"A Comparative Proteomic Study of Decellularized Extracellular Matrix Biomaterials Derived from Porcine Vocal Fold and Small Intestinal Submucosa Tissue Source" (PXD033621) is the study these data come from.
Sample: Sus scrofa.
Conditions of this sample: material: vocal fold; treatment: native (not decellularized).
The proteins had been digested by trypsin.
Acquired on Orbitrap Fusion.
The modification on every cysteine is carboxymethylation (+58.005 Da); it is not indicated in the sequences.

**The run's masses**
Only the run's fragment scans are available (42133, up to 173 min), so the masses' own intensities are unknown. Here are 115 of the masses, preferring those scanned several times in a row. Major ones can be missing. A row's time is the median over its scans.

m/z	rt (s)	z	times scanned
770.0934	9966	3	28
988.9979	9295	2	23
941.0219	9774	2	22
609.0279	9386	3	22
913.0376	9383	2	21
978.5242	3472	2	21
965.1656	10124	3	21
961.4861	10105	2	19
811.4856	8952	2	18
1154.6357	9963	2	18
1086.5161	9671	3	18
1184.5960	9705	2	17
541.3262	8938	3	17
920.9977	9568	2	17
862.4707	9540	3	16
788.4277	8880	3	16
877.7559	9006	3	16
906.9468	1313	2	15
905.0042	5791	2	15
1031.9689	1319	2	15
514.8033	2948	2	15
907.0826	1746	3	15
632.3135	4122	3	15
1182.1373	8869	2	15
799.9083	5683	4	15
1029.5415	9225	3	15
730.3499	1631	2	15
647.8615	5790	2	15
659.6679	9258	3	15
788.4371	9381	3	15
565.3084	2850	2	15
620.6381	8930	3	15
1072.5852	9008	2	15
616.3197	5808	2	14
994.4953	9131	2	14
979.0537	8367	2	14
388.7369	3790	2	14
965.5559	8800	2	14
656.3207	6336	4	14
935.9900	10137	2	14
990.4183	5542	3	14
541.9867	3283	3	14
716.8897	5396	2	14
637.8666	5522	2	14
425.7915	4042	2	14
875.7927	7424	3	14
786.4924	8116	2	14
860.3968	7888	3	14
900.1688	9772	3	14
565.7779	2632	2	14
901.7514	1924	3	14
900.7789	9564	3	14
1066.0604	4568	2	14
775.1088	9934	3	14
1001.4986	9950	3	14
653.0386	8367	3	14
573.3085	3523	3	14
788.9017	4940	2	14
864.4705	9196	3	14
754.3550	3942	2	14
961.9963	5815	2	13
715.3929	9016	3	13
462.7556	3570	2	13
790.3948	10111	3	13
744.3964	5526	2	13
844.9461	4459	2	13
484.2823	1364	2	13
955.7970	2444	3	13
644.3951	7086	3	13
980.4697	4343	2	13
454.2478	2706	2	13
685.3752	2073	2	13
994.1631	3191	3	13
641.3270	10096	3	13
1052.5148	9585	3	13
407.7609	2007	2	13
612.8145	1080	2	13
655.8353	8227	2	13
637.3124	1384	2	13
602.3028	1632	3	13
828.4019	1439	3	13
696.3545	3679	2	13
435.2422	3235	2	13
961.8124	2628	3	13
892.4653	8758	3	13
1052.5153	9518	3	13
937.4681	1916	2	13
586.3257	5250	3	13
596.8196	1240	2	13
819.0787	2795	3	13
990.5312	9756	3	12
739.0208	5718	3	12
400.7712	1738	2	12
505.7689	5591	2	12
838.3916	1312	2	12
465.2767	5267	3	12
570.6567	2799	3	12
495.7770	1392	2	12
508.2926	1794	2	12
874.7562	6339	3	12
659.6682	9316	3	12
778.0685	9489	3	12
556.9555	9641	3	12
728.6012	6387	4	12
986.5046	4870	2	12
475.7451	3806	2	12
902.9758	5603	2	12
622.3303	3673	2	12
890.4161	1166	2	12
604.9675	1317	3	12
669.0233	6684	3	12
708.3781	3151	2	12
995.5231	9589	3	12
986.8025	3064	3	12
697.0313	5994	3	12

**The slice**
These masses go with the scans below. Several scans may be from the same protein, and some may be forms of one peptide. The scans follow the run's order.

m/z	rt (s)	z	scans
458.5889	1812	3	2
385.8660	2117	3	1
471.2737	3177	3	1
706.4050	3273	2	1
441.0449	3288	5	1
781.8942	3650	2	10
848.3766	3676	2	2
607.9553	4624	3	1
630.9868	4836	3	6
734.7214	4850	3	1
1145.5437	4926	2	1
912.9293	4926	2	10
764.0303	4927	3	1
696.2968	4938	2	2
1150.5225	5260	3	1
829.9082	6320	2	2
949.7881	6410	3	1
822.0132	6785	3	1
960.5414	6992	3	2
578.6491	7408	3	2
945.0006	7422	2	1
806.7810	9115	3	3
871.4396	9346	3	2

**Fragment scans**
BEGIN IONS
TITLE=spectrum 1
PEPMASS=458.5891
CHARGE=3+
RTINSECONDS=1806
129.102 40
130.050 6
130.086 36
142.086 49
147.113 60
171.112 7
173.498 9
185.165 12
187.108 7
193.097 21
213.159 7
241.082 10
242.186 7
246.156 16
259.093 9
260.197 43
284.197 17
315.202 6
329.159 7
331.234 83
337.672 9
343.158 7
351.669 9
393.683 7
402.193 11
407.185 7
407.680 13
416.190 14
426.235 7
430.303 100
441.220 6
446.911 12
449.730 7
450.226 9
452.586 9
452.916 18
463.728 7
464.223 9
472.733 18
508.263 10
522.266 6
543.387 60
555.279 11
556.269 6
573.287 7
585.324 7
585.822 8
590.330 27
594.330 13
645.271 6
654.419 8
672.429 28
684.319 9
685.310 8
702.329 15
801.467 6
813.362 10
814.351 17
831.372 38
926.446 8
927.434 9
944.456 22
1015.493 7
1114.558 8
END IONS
Fragment matches:
129.102: y1-H2O
130.086: y1-NH3
147.113: y1
187.108: y2-NH3
284.197: IIG internal
430.303: y4
452.586: prec-H2O^3
452.916: prec-NH3^3
543.387: y5
813.362: b7-H2O
814.351: b7-NH3
831.372: b7
926.446: b8-H2O
927.434: b8-NH3
944.456: b8
Candidate peptides:
#1 (ac)-M(ox)MSLPNVLIIGK: 25%
#2 (ac)-MM(ox)SLPNVLIIGK: 20%
Too few site-determining ions to place the modification firmly.
Protein: Girdin isoform X2 (A0A480VVM2), if the peptide is right

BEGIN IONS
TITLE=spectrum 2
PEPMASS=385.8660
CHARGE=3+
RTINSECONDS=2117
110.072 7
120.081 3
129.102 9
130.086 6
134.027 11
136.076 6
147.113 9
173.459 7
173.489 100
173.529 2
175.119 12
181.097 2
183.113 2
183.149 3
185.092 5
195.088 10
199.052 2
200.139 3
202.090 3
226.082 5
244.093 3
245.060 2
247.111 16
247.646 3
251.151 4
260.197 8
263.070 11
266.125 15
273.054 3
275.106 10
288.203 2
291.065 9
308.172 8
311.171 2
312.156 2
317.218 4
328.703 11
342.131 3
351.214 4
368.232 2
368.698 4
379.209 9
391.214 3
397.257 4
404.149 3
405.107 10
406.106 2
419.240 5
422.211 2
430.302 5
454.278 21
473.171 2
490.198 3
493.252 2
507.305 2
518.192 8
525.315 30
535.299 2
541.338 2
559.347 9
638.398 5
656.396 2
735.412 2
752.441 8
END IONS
Fragment matches:
110.072: Imm-H
129.102: y1-H2O
130.086: y1-NH3
147.113: y1
247.111: a2
260.197: y2
266.125: AGH internal
275.106: b2
308.172: GHL internal
379.209: IAGH internal
397.257: y3
404.149: b3
405.107: CEN internal
454.278: y4
490.198: a4
518.192: b4
525.315: y5
638.398: y6
735.412: y7-NH3
752.441: y7
Candidate peptides:
#1 LCENIAGHLK: 99%
Protein: Catalase (CAT, O62839)

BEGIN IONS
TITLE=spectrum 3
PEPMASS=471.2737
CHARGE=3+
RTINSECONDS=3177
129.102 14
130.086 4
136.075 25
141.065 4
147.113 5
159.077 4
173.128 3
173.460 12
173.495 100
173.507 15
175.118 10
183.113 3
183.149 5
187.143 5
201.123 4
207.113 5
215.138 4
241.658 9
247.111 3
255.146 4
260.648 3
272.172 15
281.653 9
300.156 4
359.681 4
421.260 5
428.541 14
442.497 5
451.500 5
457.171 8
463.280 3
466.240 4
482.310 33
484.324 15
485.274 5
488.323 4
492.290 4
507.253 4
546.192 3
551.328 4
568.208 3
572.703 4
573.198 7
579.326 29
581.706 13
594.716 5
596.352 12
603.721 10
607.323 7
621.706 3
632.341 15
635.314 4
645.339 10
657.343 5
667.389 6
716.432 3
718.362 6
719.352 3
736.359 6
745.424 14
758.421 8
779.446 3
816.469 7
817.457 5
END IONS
Fragment matches:
175.118: y1
241.658: y4^2
255.146: y2-NH3
272.172: y2
482.310: y4
485.274: b4
579.326: y5-NH3
596.352: y5
632.341: b5
667.389: y6
745.424: b6
816.469: b7
Candidate peptides:
#1 KQEVFLANPIPR: 99%
Protein: Dehydrogenase/reductase SDR family member 7C (DHRS7C, A0A8W4FF55)
Apparently also in the isolation window: KGSSFQTVSAVFR/3 at m/z 471.92, with y3 421.260, y4 492.290, b5 507.253, b6 635.314, b7 736.359, y7 779.446

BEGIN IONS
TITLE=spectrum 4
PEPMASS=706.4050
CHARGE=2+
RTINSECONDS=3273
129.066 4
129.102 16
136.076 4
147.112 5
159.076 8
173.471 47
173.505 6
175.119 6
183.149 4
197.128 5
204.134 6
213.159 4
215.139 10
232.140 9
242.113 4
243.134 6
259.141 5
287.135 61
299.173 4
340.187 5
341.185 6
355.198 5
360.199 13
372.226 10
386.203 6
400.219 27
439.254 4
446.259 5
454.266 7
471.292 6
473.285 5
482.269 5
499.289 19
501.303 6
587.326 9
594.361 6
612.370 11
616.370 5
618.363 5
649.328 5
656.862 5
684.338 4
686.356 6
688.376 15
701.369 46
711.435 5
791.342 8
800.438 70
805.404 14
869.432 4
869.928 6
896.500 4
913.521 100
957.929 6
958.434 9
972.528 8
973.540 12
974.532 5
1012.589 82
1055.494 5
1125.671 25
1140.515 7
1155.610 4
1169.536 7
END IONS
Fragment matches:
159.076: b2
175.119: y1
213.159: IV internal
232.140: y2
259.141: a3
287.135: b3
299.173: GQI internal
360.199: y3
372.226: a4
400.219: b4
471.292: a5
473.285: y4
499.289: b5
587.326: y5
594.361: b6-H2O
612.370: b6
684.338: y6-NH3
701.369: y6
711.435: b7
800.438: y7
896.500: y8-NH3
913.521: y8
1012.589: y9
1125.671: y10
Candidate peptides:
#1 TGQIVLVNNIQGR: 99%
Protein: Dehydrogenase/reductase SDR family member 7C (DHRS7C, A0A8W4FF55)

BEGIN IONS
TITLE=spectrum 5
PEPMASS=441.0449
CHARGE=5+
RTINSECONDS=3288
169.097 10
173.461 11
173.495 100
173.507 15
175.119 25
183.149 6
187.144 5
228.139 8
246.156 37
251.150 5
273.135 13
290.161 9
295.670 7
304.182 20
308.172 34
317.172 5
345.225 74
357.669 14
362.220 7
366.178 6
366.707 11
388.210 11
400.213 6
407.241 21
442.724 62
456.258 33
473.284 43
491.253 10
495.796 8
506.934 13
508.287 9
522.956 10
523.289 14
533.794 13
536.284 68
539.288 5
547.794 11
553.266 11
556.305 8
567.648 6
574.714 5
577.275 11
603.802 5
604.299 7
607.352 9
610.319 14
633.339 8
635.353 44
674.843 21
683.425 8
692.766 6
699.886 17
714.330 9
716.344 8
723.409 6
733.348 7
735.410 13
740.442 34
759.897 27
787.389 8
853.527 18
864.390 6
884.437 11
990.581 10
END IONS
Fragment matches:
169.097: PA internal
175.119: y1
246.156: y2
251.150: IH internal
290.161: b3-H2O
308.172: b3
345.225: y3
366.178: HVE internal
366.707: b7^2
388.210: HHL internal
407.241: b4
456.258: y4-NH3
473.284: y4
495.796: y9^2
506.934: b15^3
508.287: a5
522.956: y15^3
523.289: y15^3 13C
536.284: b5
539.288: b16^3
577.275: PAAEAH internal
635.353: b6
674.843: b13^2
683.425: y6
699.886: y13^2
735.410: y14^2
740.442: y7
759.897: b15^2
853.527: y8
990.581: y9
Candidate peptides:
#1 GIHVEVPAAEAHHLGPLQVAR: 99%
Protein: Electron transfer flavoprotein subunit beta (ETFB, Q6UAQ8)

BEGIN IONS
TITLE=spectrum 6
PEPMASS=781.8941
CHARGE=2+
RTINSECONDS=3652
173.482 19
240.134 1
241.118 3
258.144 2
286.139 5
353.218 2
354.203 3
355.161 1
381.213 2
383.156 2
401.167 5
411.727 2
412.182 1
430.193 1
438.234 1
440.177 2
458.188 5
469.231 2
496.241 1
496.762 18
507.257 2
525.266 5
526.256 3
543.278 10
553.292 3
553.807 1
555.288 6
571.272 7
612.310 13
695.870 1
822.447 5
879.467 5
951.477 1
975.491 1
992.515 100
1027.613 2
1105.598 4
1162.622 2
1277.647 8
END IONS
Fragment matches: -
Candidate peptides: no reliable match

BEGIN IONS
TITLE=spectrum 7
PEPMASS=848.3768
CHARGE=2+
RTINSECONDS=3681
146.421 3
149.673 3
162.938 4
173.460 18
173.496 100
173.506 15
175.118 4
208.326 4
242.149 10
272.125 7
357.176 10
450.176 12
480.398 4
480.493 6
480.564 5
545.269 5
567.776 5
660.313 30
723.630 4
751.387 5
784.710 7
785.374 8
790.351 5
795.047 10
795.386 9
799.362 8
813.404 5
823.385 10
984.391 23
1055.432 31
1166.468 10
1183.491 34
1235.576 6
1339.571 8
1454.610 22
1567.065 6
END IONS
Fragment matches:
175.118: y1
242.149: b2
272.125: DGV internal
357.176: b3
450.176: y4
660.313: y6
823.385: y7
984.391: y8
1055.432: y9
1166.468: y10-NH3
1183.491: y10
1339.571: y12
1454.610: y13
Candidate peptides:
#1 LQDGVQACYPIGCGR: 99%
Protein: Fc gamma binding protein (FCGBP, A0A8D1ZJ65)

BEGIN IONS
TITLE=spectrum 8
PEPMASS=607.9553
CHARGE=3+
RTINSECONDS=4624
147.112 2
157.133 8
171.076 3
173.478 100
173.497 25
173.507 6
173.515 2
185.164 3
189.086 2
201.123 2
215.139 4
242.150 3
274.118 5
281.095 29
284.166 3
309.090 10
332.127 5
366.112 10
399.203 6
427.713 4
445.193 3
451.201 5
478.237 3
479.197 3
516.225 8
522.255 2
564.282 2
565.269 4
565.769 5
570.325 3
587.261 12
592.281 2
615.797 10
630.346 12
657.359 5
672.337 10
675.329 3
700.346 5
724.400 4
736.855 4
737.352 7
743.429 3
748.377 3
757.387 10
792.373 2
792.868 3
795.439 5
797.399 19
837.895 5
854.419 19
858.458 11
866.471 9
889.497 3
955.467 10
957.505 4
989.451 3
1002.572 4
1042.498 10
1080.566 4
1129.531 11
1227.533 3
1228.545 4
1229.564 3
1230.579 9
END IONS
Fragment matches:
147.112: y1
171.076: TS-H2O internal
189.086: TS internal
215.139: LT internal
281.095: a2
309.090: b2
332.127: CGL internal
366.112: b3
399.203: y7^2
427.713: y8^2
451.201: a4
478.237: y9^2
479.197: b4
516.225: y4
564.282: a5
565.269: y11^2
565.769: y11^2 13C
587.261: y5
592.281: b5
615.797: y12^2
672.337: y13^2
700.346: y6
748.377: y15-H2O^2
757.387: y15^2
797.399: y7
837.895: y16^2
854.419: y8
955.467: y9
1042.498: y10
1129.531: y11
1230.579: y12
Candidate peptides:
#1 FCGLLTSSTGPLAACHK: 99%
Protein: Fc gamma binding protein (FCGBP, A0A8D1ZJ65)

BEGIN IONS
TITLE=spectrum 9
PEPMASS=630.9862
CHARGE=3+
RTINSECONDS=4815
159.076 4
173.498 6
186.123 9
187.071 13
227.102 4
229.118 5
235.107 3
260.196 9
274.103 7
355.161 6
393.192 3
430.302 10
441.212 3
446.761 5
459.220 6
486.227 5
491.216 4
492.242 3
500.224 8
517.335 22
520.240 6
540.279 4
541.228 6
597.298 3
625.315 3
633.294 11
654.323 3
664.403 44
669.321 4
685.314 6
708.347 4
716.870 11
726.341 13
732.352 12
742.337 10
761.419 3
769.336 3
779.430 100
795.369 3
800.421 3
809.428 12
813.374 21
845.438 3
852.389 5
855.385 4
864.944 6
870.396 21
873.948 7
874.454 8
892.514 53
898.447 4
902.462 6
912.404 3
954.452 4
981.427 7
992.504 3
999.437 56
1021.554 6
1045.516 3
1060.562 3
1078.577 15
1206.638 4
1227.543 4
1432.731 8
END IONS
Fragment matches:
159.076: GE-CO internal
186.123: GK internal
187.071: GE internal
227.102: PE internal
229.118: LD internal
235.107: FS internal
260.196: y2
274.103: b3
355.161: PEGA internal
430.302: y4
441.212: b5-H2O
446.761: y8^2
459.220: b5
491.216: b11-H2O^2
500.224: b11^2
517.335: y5
541.228: PEGAGE internal
625.315: prec-NH3^3
664.403: y6
685.314: b7
716.870: y14^2
742.337: b8
761.419: y7-H2O
779.430: y7
795.369: b9-H2O
800.421: y16-H2O^2
809.428: y16^2
813.374: b9
852.389: b10-H2O
864.944: y17-H2O^2
870.396: b10
873.948: y17^2
874.454: y17^2 13C
892.514: y8
902.462: y18^2
981.427: b11-H2O
999.437: b11
1021.554: y9
1060.562: y10-H2O
1078.577: y10
1206.638: y12
1227.543: b13
1432.731: y14
Candidate peptides:
#1 SGEGKPEGAGELDFSGLLK: 99%
Protein: Myosin-binding protein C, fast-type (MYBPC2, A0A8D1P080)

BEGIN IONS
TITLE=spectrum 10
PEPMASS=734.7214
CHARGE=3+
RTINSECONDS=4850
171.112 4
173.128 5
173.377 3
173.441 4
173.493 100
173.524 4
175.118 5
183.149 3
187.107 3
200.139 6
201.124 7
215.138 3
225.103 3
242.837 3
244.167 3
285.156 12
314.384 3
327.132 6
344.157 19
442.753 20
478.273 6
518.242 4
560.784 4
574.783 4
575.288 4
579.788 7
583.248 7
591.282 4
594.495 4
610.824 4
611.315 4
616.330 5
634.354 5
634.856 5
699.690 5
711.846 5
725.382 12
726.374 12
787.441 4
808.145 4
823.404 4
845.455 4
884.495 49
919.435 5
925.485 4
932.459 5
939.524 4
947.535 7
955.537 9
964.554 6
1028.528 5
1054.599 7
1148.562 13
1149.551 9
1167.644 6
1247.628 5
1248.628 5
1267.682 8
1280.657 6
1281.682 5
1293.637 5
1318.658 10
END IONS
Fragment matches:
175.118: y1
442.753: y8^2
478.273: y9^2
518.242: b9^2
574.783: b10^2
575.288: b10^2 13C
787.441: y7
884.495: y8
947.535: y18^2
955.537: y9
1054.599: y10
1148.562: b10
1247.628: b11
1248.628: b11 13C
1318.658: b12
Candidate peptides:
#1 FCGTFRPAPLVAPGNQVTLR: 90%
Protein: Procollagen C-endopeptidase enhancer 1 (A0A8D1G8D9)

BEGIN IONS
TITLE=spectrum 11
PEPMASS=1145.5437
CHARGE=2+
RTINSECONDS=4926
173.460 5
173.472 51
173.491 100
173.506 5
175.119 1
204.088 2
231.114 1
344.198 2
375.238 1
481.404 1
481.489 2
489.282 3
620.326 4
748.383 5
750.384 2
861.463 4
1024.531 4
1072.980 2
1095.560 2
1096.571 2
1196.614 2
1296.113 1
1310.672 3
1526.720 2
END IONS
Fragment matches:
175.119: y1
231.114: b2-H2O
344.198: b3-H2O
375.238: y3
489.282: y4
620.326: y5
748.383: y6
861.463: y7
1024.531: y8
1095.560: y9
1096.571: y9 13C
1196.614: y10
1310.672: y11
Candidate peptides:
#1 FTISSDNSQNTAYLQMNSLR: 99%
Protein: Ig-like domain-containing protein (A0A8W4FDG3)

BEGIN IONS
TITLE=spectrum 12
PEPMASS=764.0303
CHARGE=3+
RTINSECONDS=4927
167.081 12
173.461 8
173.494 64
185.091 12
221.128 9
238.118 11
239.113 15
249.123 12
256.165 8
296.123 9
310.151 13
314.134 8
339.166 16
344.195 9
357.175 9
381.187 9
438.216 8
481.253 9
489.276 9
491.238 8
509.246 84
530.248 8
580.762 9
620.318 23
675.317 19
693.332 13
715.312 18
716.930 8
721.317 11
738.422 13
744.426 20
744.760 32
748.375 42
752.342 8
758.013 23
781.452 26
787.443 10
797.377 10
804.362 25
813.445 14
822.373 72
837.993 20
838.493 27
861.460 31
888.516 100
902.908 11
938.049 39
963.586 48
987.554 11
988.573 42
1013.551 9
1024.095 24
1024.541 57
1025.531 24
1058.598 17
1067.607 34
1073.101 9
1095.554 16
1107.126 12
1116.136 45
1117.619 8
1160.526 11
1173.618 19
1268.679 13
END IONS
Same neutral mass as scan 11, at another charge and at about the same time. Recurring here: scan 11's y4, y5, y6, y7 and y9.
Fragment matches:
221.128: a2
249.123: b2
344.195: b3-H2O
489.276: y4
620.318: y5
748.375: y6
861.460: y7
1095.554: y9
Candidate peptides:
#1 FTISSDNSQNTAYLQMNSLR: 90%
Protein: Ig-like domain-containing protein (A0A8W4FDG3)
Apparently also in the isolation window: THAAGAPSEPSATVTIEELARPPPPTLTIK/4 at m/z 763.91, with b2 239.113, b3 310.151, b4 381.187, b6 509.246, b8 693.332, b9 822.373, y9 963.586

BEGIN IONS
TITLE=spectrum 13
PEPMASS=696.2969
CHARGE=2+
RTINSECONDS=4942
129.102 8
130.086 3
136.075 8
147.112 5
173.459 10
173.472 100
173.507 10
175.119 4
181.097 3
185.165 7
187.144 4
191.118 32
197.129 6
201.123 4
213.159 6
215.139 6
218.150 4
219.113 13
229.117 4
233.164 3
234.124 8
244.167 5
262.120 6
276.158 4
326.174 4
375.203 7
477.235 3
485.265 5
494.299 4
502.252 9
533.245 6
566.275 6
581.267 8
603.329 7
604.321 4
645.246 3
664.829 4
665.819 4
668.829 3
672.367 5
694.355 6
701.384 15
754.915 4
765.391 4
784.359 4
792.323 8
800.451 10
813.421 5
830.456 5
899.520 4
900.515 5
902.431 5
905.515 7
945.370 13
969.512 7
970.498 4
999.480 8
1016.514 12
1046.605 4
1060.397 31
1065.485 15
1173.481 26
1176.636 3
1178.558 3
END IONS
Fragment matches:
129.102: y1-H2O
130.086: y1-NH3
136.075: Imm-Y
147.112: y1
191.118: a2
201.123: y2-NH3
218.150: y2
219.113: b2
477.235: EYIA internal
494.299: y4
784.359: y6
945.370: y7
1060.397: y8
1173.481: y9
Candidate peptides:
#1 AFLDCCEYIAK: 99%
Protein: Complement C3 (C3, P01025)

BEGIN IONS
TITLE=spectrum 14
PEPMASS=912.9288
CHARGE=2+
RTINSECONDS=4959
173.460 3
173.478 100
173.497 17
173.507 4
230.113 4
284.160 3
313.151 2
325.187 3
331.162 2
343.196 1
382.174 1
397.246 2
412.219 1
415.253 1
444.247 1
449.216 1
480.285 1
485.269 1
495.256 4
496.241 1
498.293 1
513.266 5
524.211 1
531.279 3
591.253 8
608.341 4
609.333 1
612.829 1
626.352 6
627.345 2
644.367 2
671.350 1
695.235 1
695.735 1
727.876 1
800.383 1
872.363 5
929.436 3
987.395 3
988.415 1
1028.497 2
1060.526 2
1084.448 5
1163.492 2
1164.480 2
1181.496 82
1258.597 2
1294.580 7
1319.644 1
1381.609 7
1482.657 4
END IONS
Fragment matches:
230.113: TQ internal
313.151: TQT-H2O internal
325.187: b3-H2O
331.162: TQT internal
343.196: b3
444.247: b4
449.216: y3
513.266: b5-H2O
531.279: b5
591.253: y9^2
626.352: b6-H2O
627.345: b6-NH3
644.367: b6
872.363: y6
987.395: y7
1084.448: y8
1163.492: y9-H2O
1164.480: y9-NH3
1181.496: y9
1294.580: y10
1381.609: y11
1482.657: y12
Candidate peptides:
#1 ITQTSLPPDMYECLR: 99%
Protein: Lumican (LUM, A0A8D1H059)

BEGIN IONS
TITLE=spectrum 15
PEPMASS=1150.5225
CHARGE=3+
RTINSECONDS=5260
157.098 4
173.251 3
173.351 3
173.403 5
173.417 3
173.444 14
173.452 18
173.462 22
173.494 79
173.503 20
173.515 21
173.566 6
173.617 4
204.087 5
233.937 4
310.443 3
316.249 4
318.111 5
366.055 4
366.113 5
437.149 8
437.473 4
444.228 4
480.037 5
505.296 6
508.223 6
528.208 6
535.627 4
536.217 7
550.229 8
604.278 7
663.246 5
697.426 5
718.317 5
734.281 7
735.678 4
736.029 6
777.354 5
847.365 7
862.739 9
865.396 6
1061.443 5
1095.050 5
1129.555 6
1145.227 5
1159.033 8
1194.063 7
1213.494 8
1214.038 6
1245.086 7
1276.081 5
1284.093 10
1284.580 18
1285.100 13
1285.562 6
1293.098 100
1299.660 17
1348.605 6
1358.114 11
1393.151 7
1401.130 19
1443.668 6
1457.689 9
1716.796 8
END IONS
Fragment matches:
157.098: b2
318.111: b3
366.113: GCF internal
437.149: GCFA internal
505.296: y5
508.223: a5
536.217: b5
718.317: b7-H2O
847.365: b8-H2O
1129.555: y10
1159.033: y24^2
1284.093: y27-H2O^2
1284.580: y27-NH3^2
1293.098: y27^2
1348.605: y28-H2O^2
1401.130: y29^2
1443.668: y13
1457.689: y30^2
1716.796: y16
Candidate peptides:
#1 VGCFALSEPGNGSDAGAAATTAQADHDSWVLSGTK: 90%
Protein: Short-chain specific acyl-CoA dehydrogenase, mitochondrial (UNC119B, A0A8D0KGU2)

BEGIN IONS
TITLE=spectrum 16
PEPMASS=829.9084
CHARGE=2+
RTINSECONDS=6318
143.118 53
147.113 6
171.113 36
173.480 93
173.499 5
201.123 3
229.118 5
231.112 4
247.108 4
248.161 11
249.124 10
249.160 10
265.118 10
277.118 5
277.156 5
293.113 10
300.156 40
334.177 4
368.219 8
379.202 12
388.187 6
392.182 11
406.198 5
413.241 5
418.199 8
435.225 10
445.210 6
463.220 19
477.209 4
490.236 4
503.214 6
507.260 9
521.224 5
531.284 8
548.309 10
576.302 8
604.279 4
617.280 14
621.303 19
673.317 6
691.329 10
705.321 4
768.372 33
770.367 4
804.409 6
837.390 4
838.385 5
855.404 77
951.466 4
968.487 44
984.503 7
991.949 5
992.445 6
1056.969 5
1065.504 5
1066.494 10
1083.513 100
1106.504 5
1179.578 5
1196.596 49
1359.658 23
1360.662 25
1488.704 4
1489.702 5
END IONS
Fragment matches:
143.118: a2
147.113: y1
171.113: b2
201.123: LS internal
229.118: LD internal
248.161: y2
249.160: YL-CO internal
265.118: EY-CO internal
277.156: YL internal
293.113: EY internal
300.156: b3
379.202: y3
388.187: LEY-H2O internal
392.182: YLD internal
406.198: LEY internal
435.225: a4
445.210: b4-H2O
463.220: b4
477.209: SFNQ internal
490.236: y4-NH3
507.260: y4
521.224: EYLD internal
548.309: a5
576.302: b5
604.279: y5-NH3
621.303: y5
673.317: b6-H2O
691.329: b6
768.372: y6
804.409: b7
837.390: y7-H2O
855.404: y7
951.466: y8-NH3
968.487: y8
1065.504: y9-H2O
1066.494: y9-NH3
1083.513: y9
1179.578: y10-NH3
1196.596: y10
1359.658: y11
1360.662: y11 13C
1488.704: y12
1489.702: y12 13C
Candidate peptides:
#1 GLEYLDLSFNQMTK: 99%
Protein: Lumican (LUM, A0A8D1H059)

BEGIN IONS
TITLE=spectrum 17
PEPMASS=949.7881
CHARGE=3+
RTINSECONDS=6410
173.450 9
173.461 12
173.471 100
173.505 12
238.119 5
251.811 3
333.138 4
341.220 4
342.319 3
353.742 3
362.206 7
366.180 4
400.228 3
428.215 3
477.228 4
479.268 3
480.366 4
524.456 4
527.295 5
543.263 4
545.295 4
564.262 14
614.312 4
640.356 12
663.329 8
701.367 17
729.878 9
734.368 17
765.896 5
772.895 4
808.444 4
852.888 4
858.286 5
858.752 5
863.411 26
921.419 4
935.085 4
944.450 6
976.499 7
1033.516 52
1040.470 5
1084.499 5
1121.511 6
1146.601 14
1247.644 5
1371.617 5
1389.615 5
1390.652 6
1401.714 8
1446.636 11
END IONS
Fragment matches:
362.206: y4
477.228: y5
564.262: y6
640.356: b7
663.329: y7
701.367: y15^2
729.878: y16^2
734.368: y8
808.444: b9-H2O
863.411: y9
976.499: y10
1033.516: y11
1084.499: b11-H2O
1146.601: y12
1247.644: y13
1371.617: b14-H2O
1389.615: b14
1401.714: y15
1446.636: b15
Candidate peptides:
#1 VGEAGLLSVDCSEAGPGTLGLEAVSDSGAK: 90%
Protein: Filamin-B isoform 2 (A0A480YXA1)

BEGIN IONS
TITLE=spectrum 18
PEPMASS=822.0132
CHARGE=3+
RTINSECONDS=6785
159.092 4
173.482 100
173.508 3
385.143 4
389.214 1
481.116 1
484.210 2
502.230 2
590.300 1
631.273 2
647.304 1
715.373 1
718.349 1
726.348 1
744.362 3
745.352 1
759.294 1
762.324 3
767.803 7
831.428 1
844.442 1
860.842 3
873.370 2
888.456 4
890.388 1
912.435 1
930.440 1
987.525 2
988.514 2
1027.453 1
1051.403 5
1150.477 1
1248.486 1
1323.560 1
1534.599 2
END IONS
Fragment matches:
159.092: Imm-W
389.214: y3
502.230: b4
631.273: b5
647.304: y5
726.348: b6-H2O
744.362: b6
759.294: y13-NH3^2
762.324: y6
767.803: y13^2
860.842: y14^2
890.388: y7
912.435: b7-H2O
930.440: b7
1051.403: y8
1150.477: y9
1534.599: y13
Candidate peptides:
#1 DTWVELWPDGDVCQDEENQK: 99%
Protein: Complement C3 (C3, P01025)

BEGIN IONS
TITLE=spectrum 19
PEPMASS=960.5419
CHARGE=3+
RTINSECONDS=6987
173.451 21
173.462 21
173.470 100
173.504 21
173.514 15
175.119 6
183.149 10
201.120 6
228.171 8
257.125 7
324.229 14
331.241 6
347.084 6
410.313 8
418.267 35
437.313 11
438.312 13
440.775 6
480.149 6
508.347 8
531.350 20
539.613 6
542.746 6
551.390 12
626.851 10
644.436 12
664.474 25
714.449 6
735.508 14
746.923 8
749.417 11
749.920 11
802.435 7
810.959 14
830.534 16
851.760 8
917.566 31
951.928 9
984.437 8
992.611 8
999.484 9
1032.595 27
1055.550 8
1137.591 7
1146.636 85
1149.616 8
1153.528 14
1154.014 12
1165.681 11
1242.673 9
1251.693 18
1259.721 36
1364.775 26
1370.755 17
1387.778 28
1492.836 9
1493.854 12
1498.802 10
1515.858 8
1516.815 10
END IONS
Fragment matches:
201.120: y4-NH3^2
228.171: b2
257.125: QQ internal
324.229: b6-NH3^2
410.313: a4
418.267: y4
437.313: PILL internal
438.312: b4
508.347: PILLA internal
531.350: y5
551.390: b5
644.436: y6
664.474: b6
735.508: b7
746.923: b14^2
749.417: y14-H2O^2
749.920: y14-H2O^2 13C
802.435: b15-NH3^2
810.959: b15^2
830.534: y8
917.566: y9
992.611: b9
1032.595: y10
1146.636: y11
1251.693: b12
1259.721: y12
1364.775: b13
1370.755: y13-NH3
1387.778: y13
1492.836: b14
1498.802: y14-NH3
Candidate peptides:
#1 KVPILLAQEGDSLQQLNDSSVIISALK: 99%
Protein: Prostaglandin E synthase 2 (A0A8D1SPP1)

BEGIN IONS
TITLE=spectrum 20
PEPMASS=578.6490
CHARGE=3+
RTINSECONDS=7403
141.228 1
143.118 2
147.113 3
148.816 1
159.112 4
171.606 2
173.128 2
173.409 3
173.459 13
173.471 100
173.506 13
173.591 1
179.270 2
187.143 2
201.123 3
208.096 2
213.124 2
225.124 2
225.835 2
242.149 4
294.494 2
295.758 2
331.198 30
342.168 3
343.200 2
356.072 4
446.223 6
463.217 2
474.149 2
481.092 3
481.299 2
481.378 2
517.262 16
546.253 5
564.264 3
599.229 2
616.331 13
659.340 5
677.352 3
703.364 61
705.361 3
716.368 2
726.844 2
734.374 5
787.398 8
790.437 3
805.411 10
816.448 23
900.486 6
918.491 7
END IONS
Fragment matches:
147.113: y1
173.128: IS-CO internal
201.123: IS internal
225.124: b2-NH3
242.149: b2
331.198: y3
343.200: b3
446.223: y4
463.217: LYDA internal
517.262: y5
616.331: y6
703.364: y7
716.368: b6-H2O
734.374: b6
787.398: b7-H2O
805.411: b7
816.448: y8
900.486: b8-H2O
918.491: b8
Candidate peptides:
#1 LQTLYDALISVADPSK: 99%
Protein: Dehydrogenase/reductase SDR family member 7C (DHRS7C, A0A8W4FF55)

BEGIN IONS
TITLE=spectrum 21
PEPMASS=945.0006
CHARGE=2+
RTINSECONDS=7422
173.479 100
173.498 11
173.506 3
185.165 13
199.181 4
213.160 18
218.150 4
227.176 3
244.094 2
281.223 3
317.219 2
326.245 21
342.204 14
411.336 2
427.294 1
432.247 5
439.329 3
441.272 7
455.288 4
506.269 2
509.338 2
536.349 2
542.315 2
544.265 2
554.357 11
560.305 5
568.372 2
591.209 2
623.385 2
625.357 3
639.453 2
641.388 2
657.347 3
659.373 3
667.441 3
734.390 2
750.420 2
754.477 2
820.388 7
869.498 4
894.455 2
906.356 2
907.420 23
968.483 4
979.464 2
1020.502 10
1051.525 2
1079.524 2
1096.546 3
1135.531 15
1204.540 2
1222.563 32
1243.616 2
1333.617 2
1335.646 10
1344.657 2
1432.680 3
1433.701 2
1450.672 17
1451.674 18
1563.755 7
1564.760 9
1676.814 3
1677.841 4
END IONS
Fragment matches:
185.165: a2
199.181: LL-CO internal
213.160: b2
218.150: y2
227.176: LL internal
244.094: QD internal
317.219: y3
326.245: b3
342.204: LLD internal
411.336: a4
432.247: y4
439.329: b4
441.272: VLLD internal
455.288: LLDL internal
536.349: b5-H2O
554.357: b5
560.305: y5
659.373: y6
667.441: b6
754.477: b7
820.388: y7
869.498: b8
907.420: y8
1020.502: y9
1135.531: y10
1222.563: y11
1335.646: y12
1450.672: y13
1451.674: y13 13C
1563.755: y14
1564.760: y14 13C
Candidate peptides:
#1 LVLLDLSDISCVQDVAK: 99%
Protein: Dehydrogenase/reductase SDR family member 7C (DHRS7C, A0A8W4FF55)

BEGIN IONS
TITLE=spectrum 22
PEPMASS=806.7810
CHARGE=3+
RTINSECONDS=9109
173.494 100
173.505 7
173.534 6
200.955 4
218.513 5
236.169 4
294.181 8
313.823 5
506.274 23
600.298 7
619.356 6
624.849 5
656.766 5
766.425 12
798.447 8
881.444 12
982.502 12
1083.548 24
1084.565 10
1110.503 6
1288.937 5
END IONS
Fragment matches:
506.274: y4
600.298: b6
619.356: y5
766.425: y6
881.444: y7
982.502: y8
1083.548: y9
Candidate peptides:
#1 ESGQVVVVLPLTITTDFIPSFR: 90%
Protein: Complement C3 (C3, P01025)

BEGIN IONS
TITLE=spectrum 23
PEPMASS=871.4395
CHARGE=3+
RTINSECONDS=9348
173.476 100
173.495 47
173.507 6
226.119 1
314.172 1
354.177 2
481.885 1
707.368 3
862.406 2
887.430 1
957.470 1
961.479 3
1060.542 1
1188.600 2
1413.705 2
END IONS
Fragment matches:
314.172: b3
707.368: y12^2
862.406: y7
957.470: b9
961.479: y8
1060.542: y9
1188.600: y10
1413.705: y12
Candidate peptides:
#1 EALAQCVLAEIPQQVVGYFNAYK: 90%
Protein: Copine-3 (WWP1, A0A8D1GC38)

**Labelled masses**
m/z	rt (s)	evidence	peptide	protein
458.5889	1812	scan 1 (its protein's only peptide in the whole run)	(ac)-M(ox)MSLPNVLIIGK (only a guess)	Girdin isoform X2 (A0A480VVM2), if the peptide is right (rests on one peptide)
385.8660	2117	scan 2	LCENIAGHLK	CAT
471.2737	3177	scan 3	KQEVFLANPIPR	DHRS7C
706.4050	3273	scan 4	TGQIVLVNNIQGR	DHRS7C
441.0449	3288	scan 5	GIHVEVPAAEAHHLGPLQVAR	ETFB
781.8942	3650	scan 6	unassigned	-
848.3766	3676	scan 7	LQDGVQACYPIGCGR	FCGBP
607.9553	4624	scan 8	FCGLLTSSTGPLAACHK	FCGBP
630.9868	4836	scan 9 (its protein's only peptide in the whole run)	SGEGKPEGAGELDFSGLLK	MYBPC2 (rests on one peptide)
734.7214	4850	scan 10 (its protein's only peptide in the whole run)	FCGTFRPAPLVAPGNQVTLR	Procollagen C-endopeptidase enhancer 1 (A0A8D1G8D9) (rests on one peptide)
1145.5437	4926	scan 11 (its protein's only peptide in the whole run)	FTISSDNSQNTAYLQMNSLR	Ig-like domain-containing protein (A0A8W4FDG3) (rests on one peptide)
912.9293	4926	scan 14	ITQTSLPPDMYECLR	LUM
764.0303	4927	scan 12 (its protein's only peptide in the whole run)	FTISSDNSQNTAYLQMNSLR	Ig-like domain-containing protein (A0A8W4FDG3) (rests on one peptide)
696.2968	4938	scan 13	AFLDCCEYIAK	C3
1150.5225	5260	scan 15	VGCFALSEPGNGSDAGAAATTAQADHDSWVLSGTK	UNC119B
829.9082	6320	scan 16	GLEYLDLSFNQMTK	LUM
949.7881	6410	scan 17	VGEAGLLSVDCSEAGPGTLGLEAVSDSGAK	Filamin-B isoform 2 (A0A480YXA1)
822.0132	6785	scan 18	DTWVELWPDGDVCQDEENQK	C3
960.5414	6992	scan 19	KVPILLAQEGDSLQQLNDSSVIISALK	Prostaglandin E synthase 2 (A0A8D1SPP1)
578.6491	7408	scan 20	LQTLYDALISVADPSK	DHRS7C
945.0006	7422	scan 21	LVLLDLSDISCVQDVAK	DHRS7C
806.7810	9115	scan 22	ESGQVVVVLPLTITTDFIPSFR	C3
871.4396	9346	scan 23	EALAQCVLAEIPQQVVGYFNAYK	WWP1

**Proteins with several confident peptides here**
- Scans 3, 4, 20 and 21: 4 peptides of Dehydrogenase/reductase SDR family member 7C (DHRS7C, A0A8W4FF55). These scans cover residues 84-99, 105-121, 180-192 and 279-290 of its 321 residues.
- Scans 7 and 8: 2 peptides of Fc gamma binding protein (FCGBP, A0A8D1ZJ65). These scans cover residues 1016-1032 and 1995-2009 of its 2559 residues.
- Scans 13, 18 and 22: 3 peptides of Complement C3 (C3, P01025). These scans cover residues 507-528, 721-731 and 1623-1642 of its 1661 residues.
- Scans 14 and 16: 2 peptides of Lumican (LUM, A0A8D1H059). These scans cover residues 197-210 and 328-342 of its 350 residues.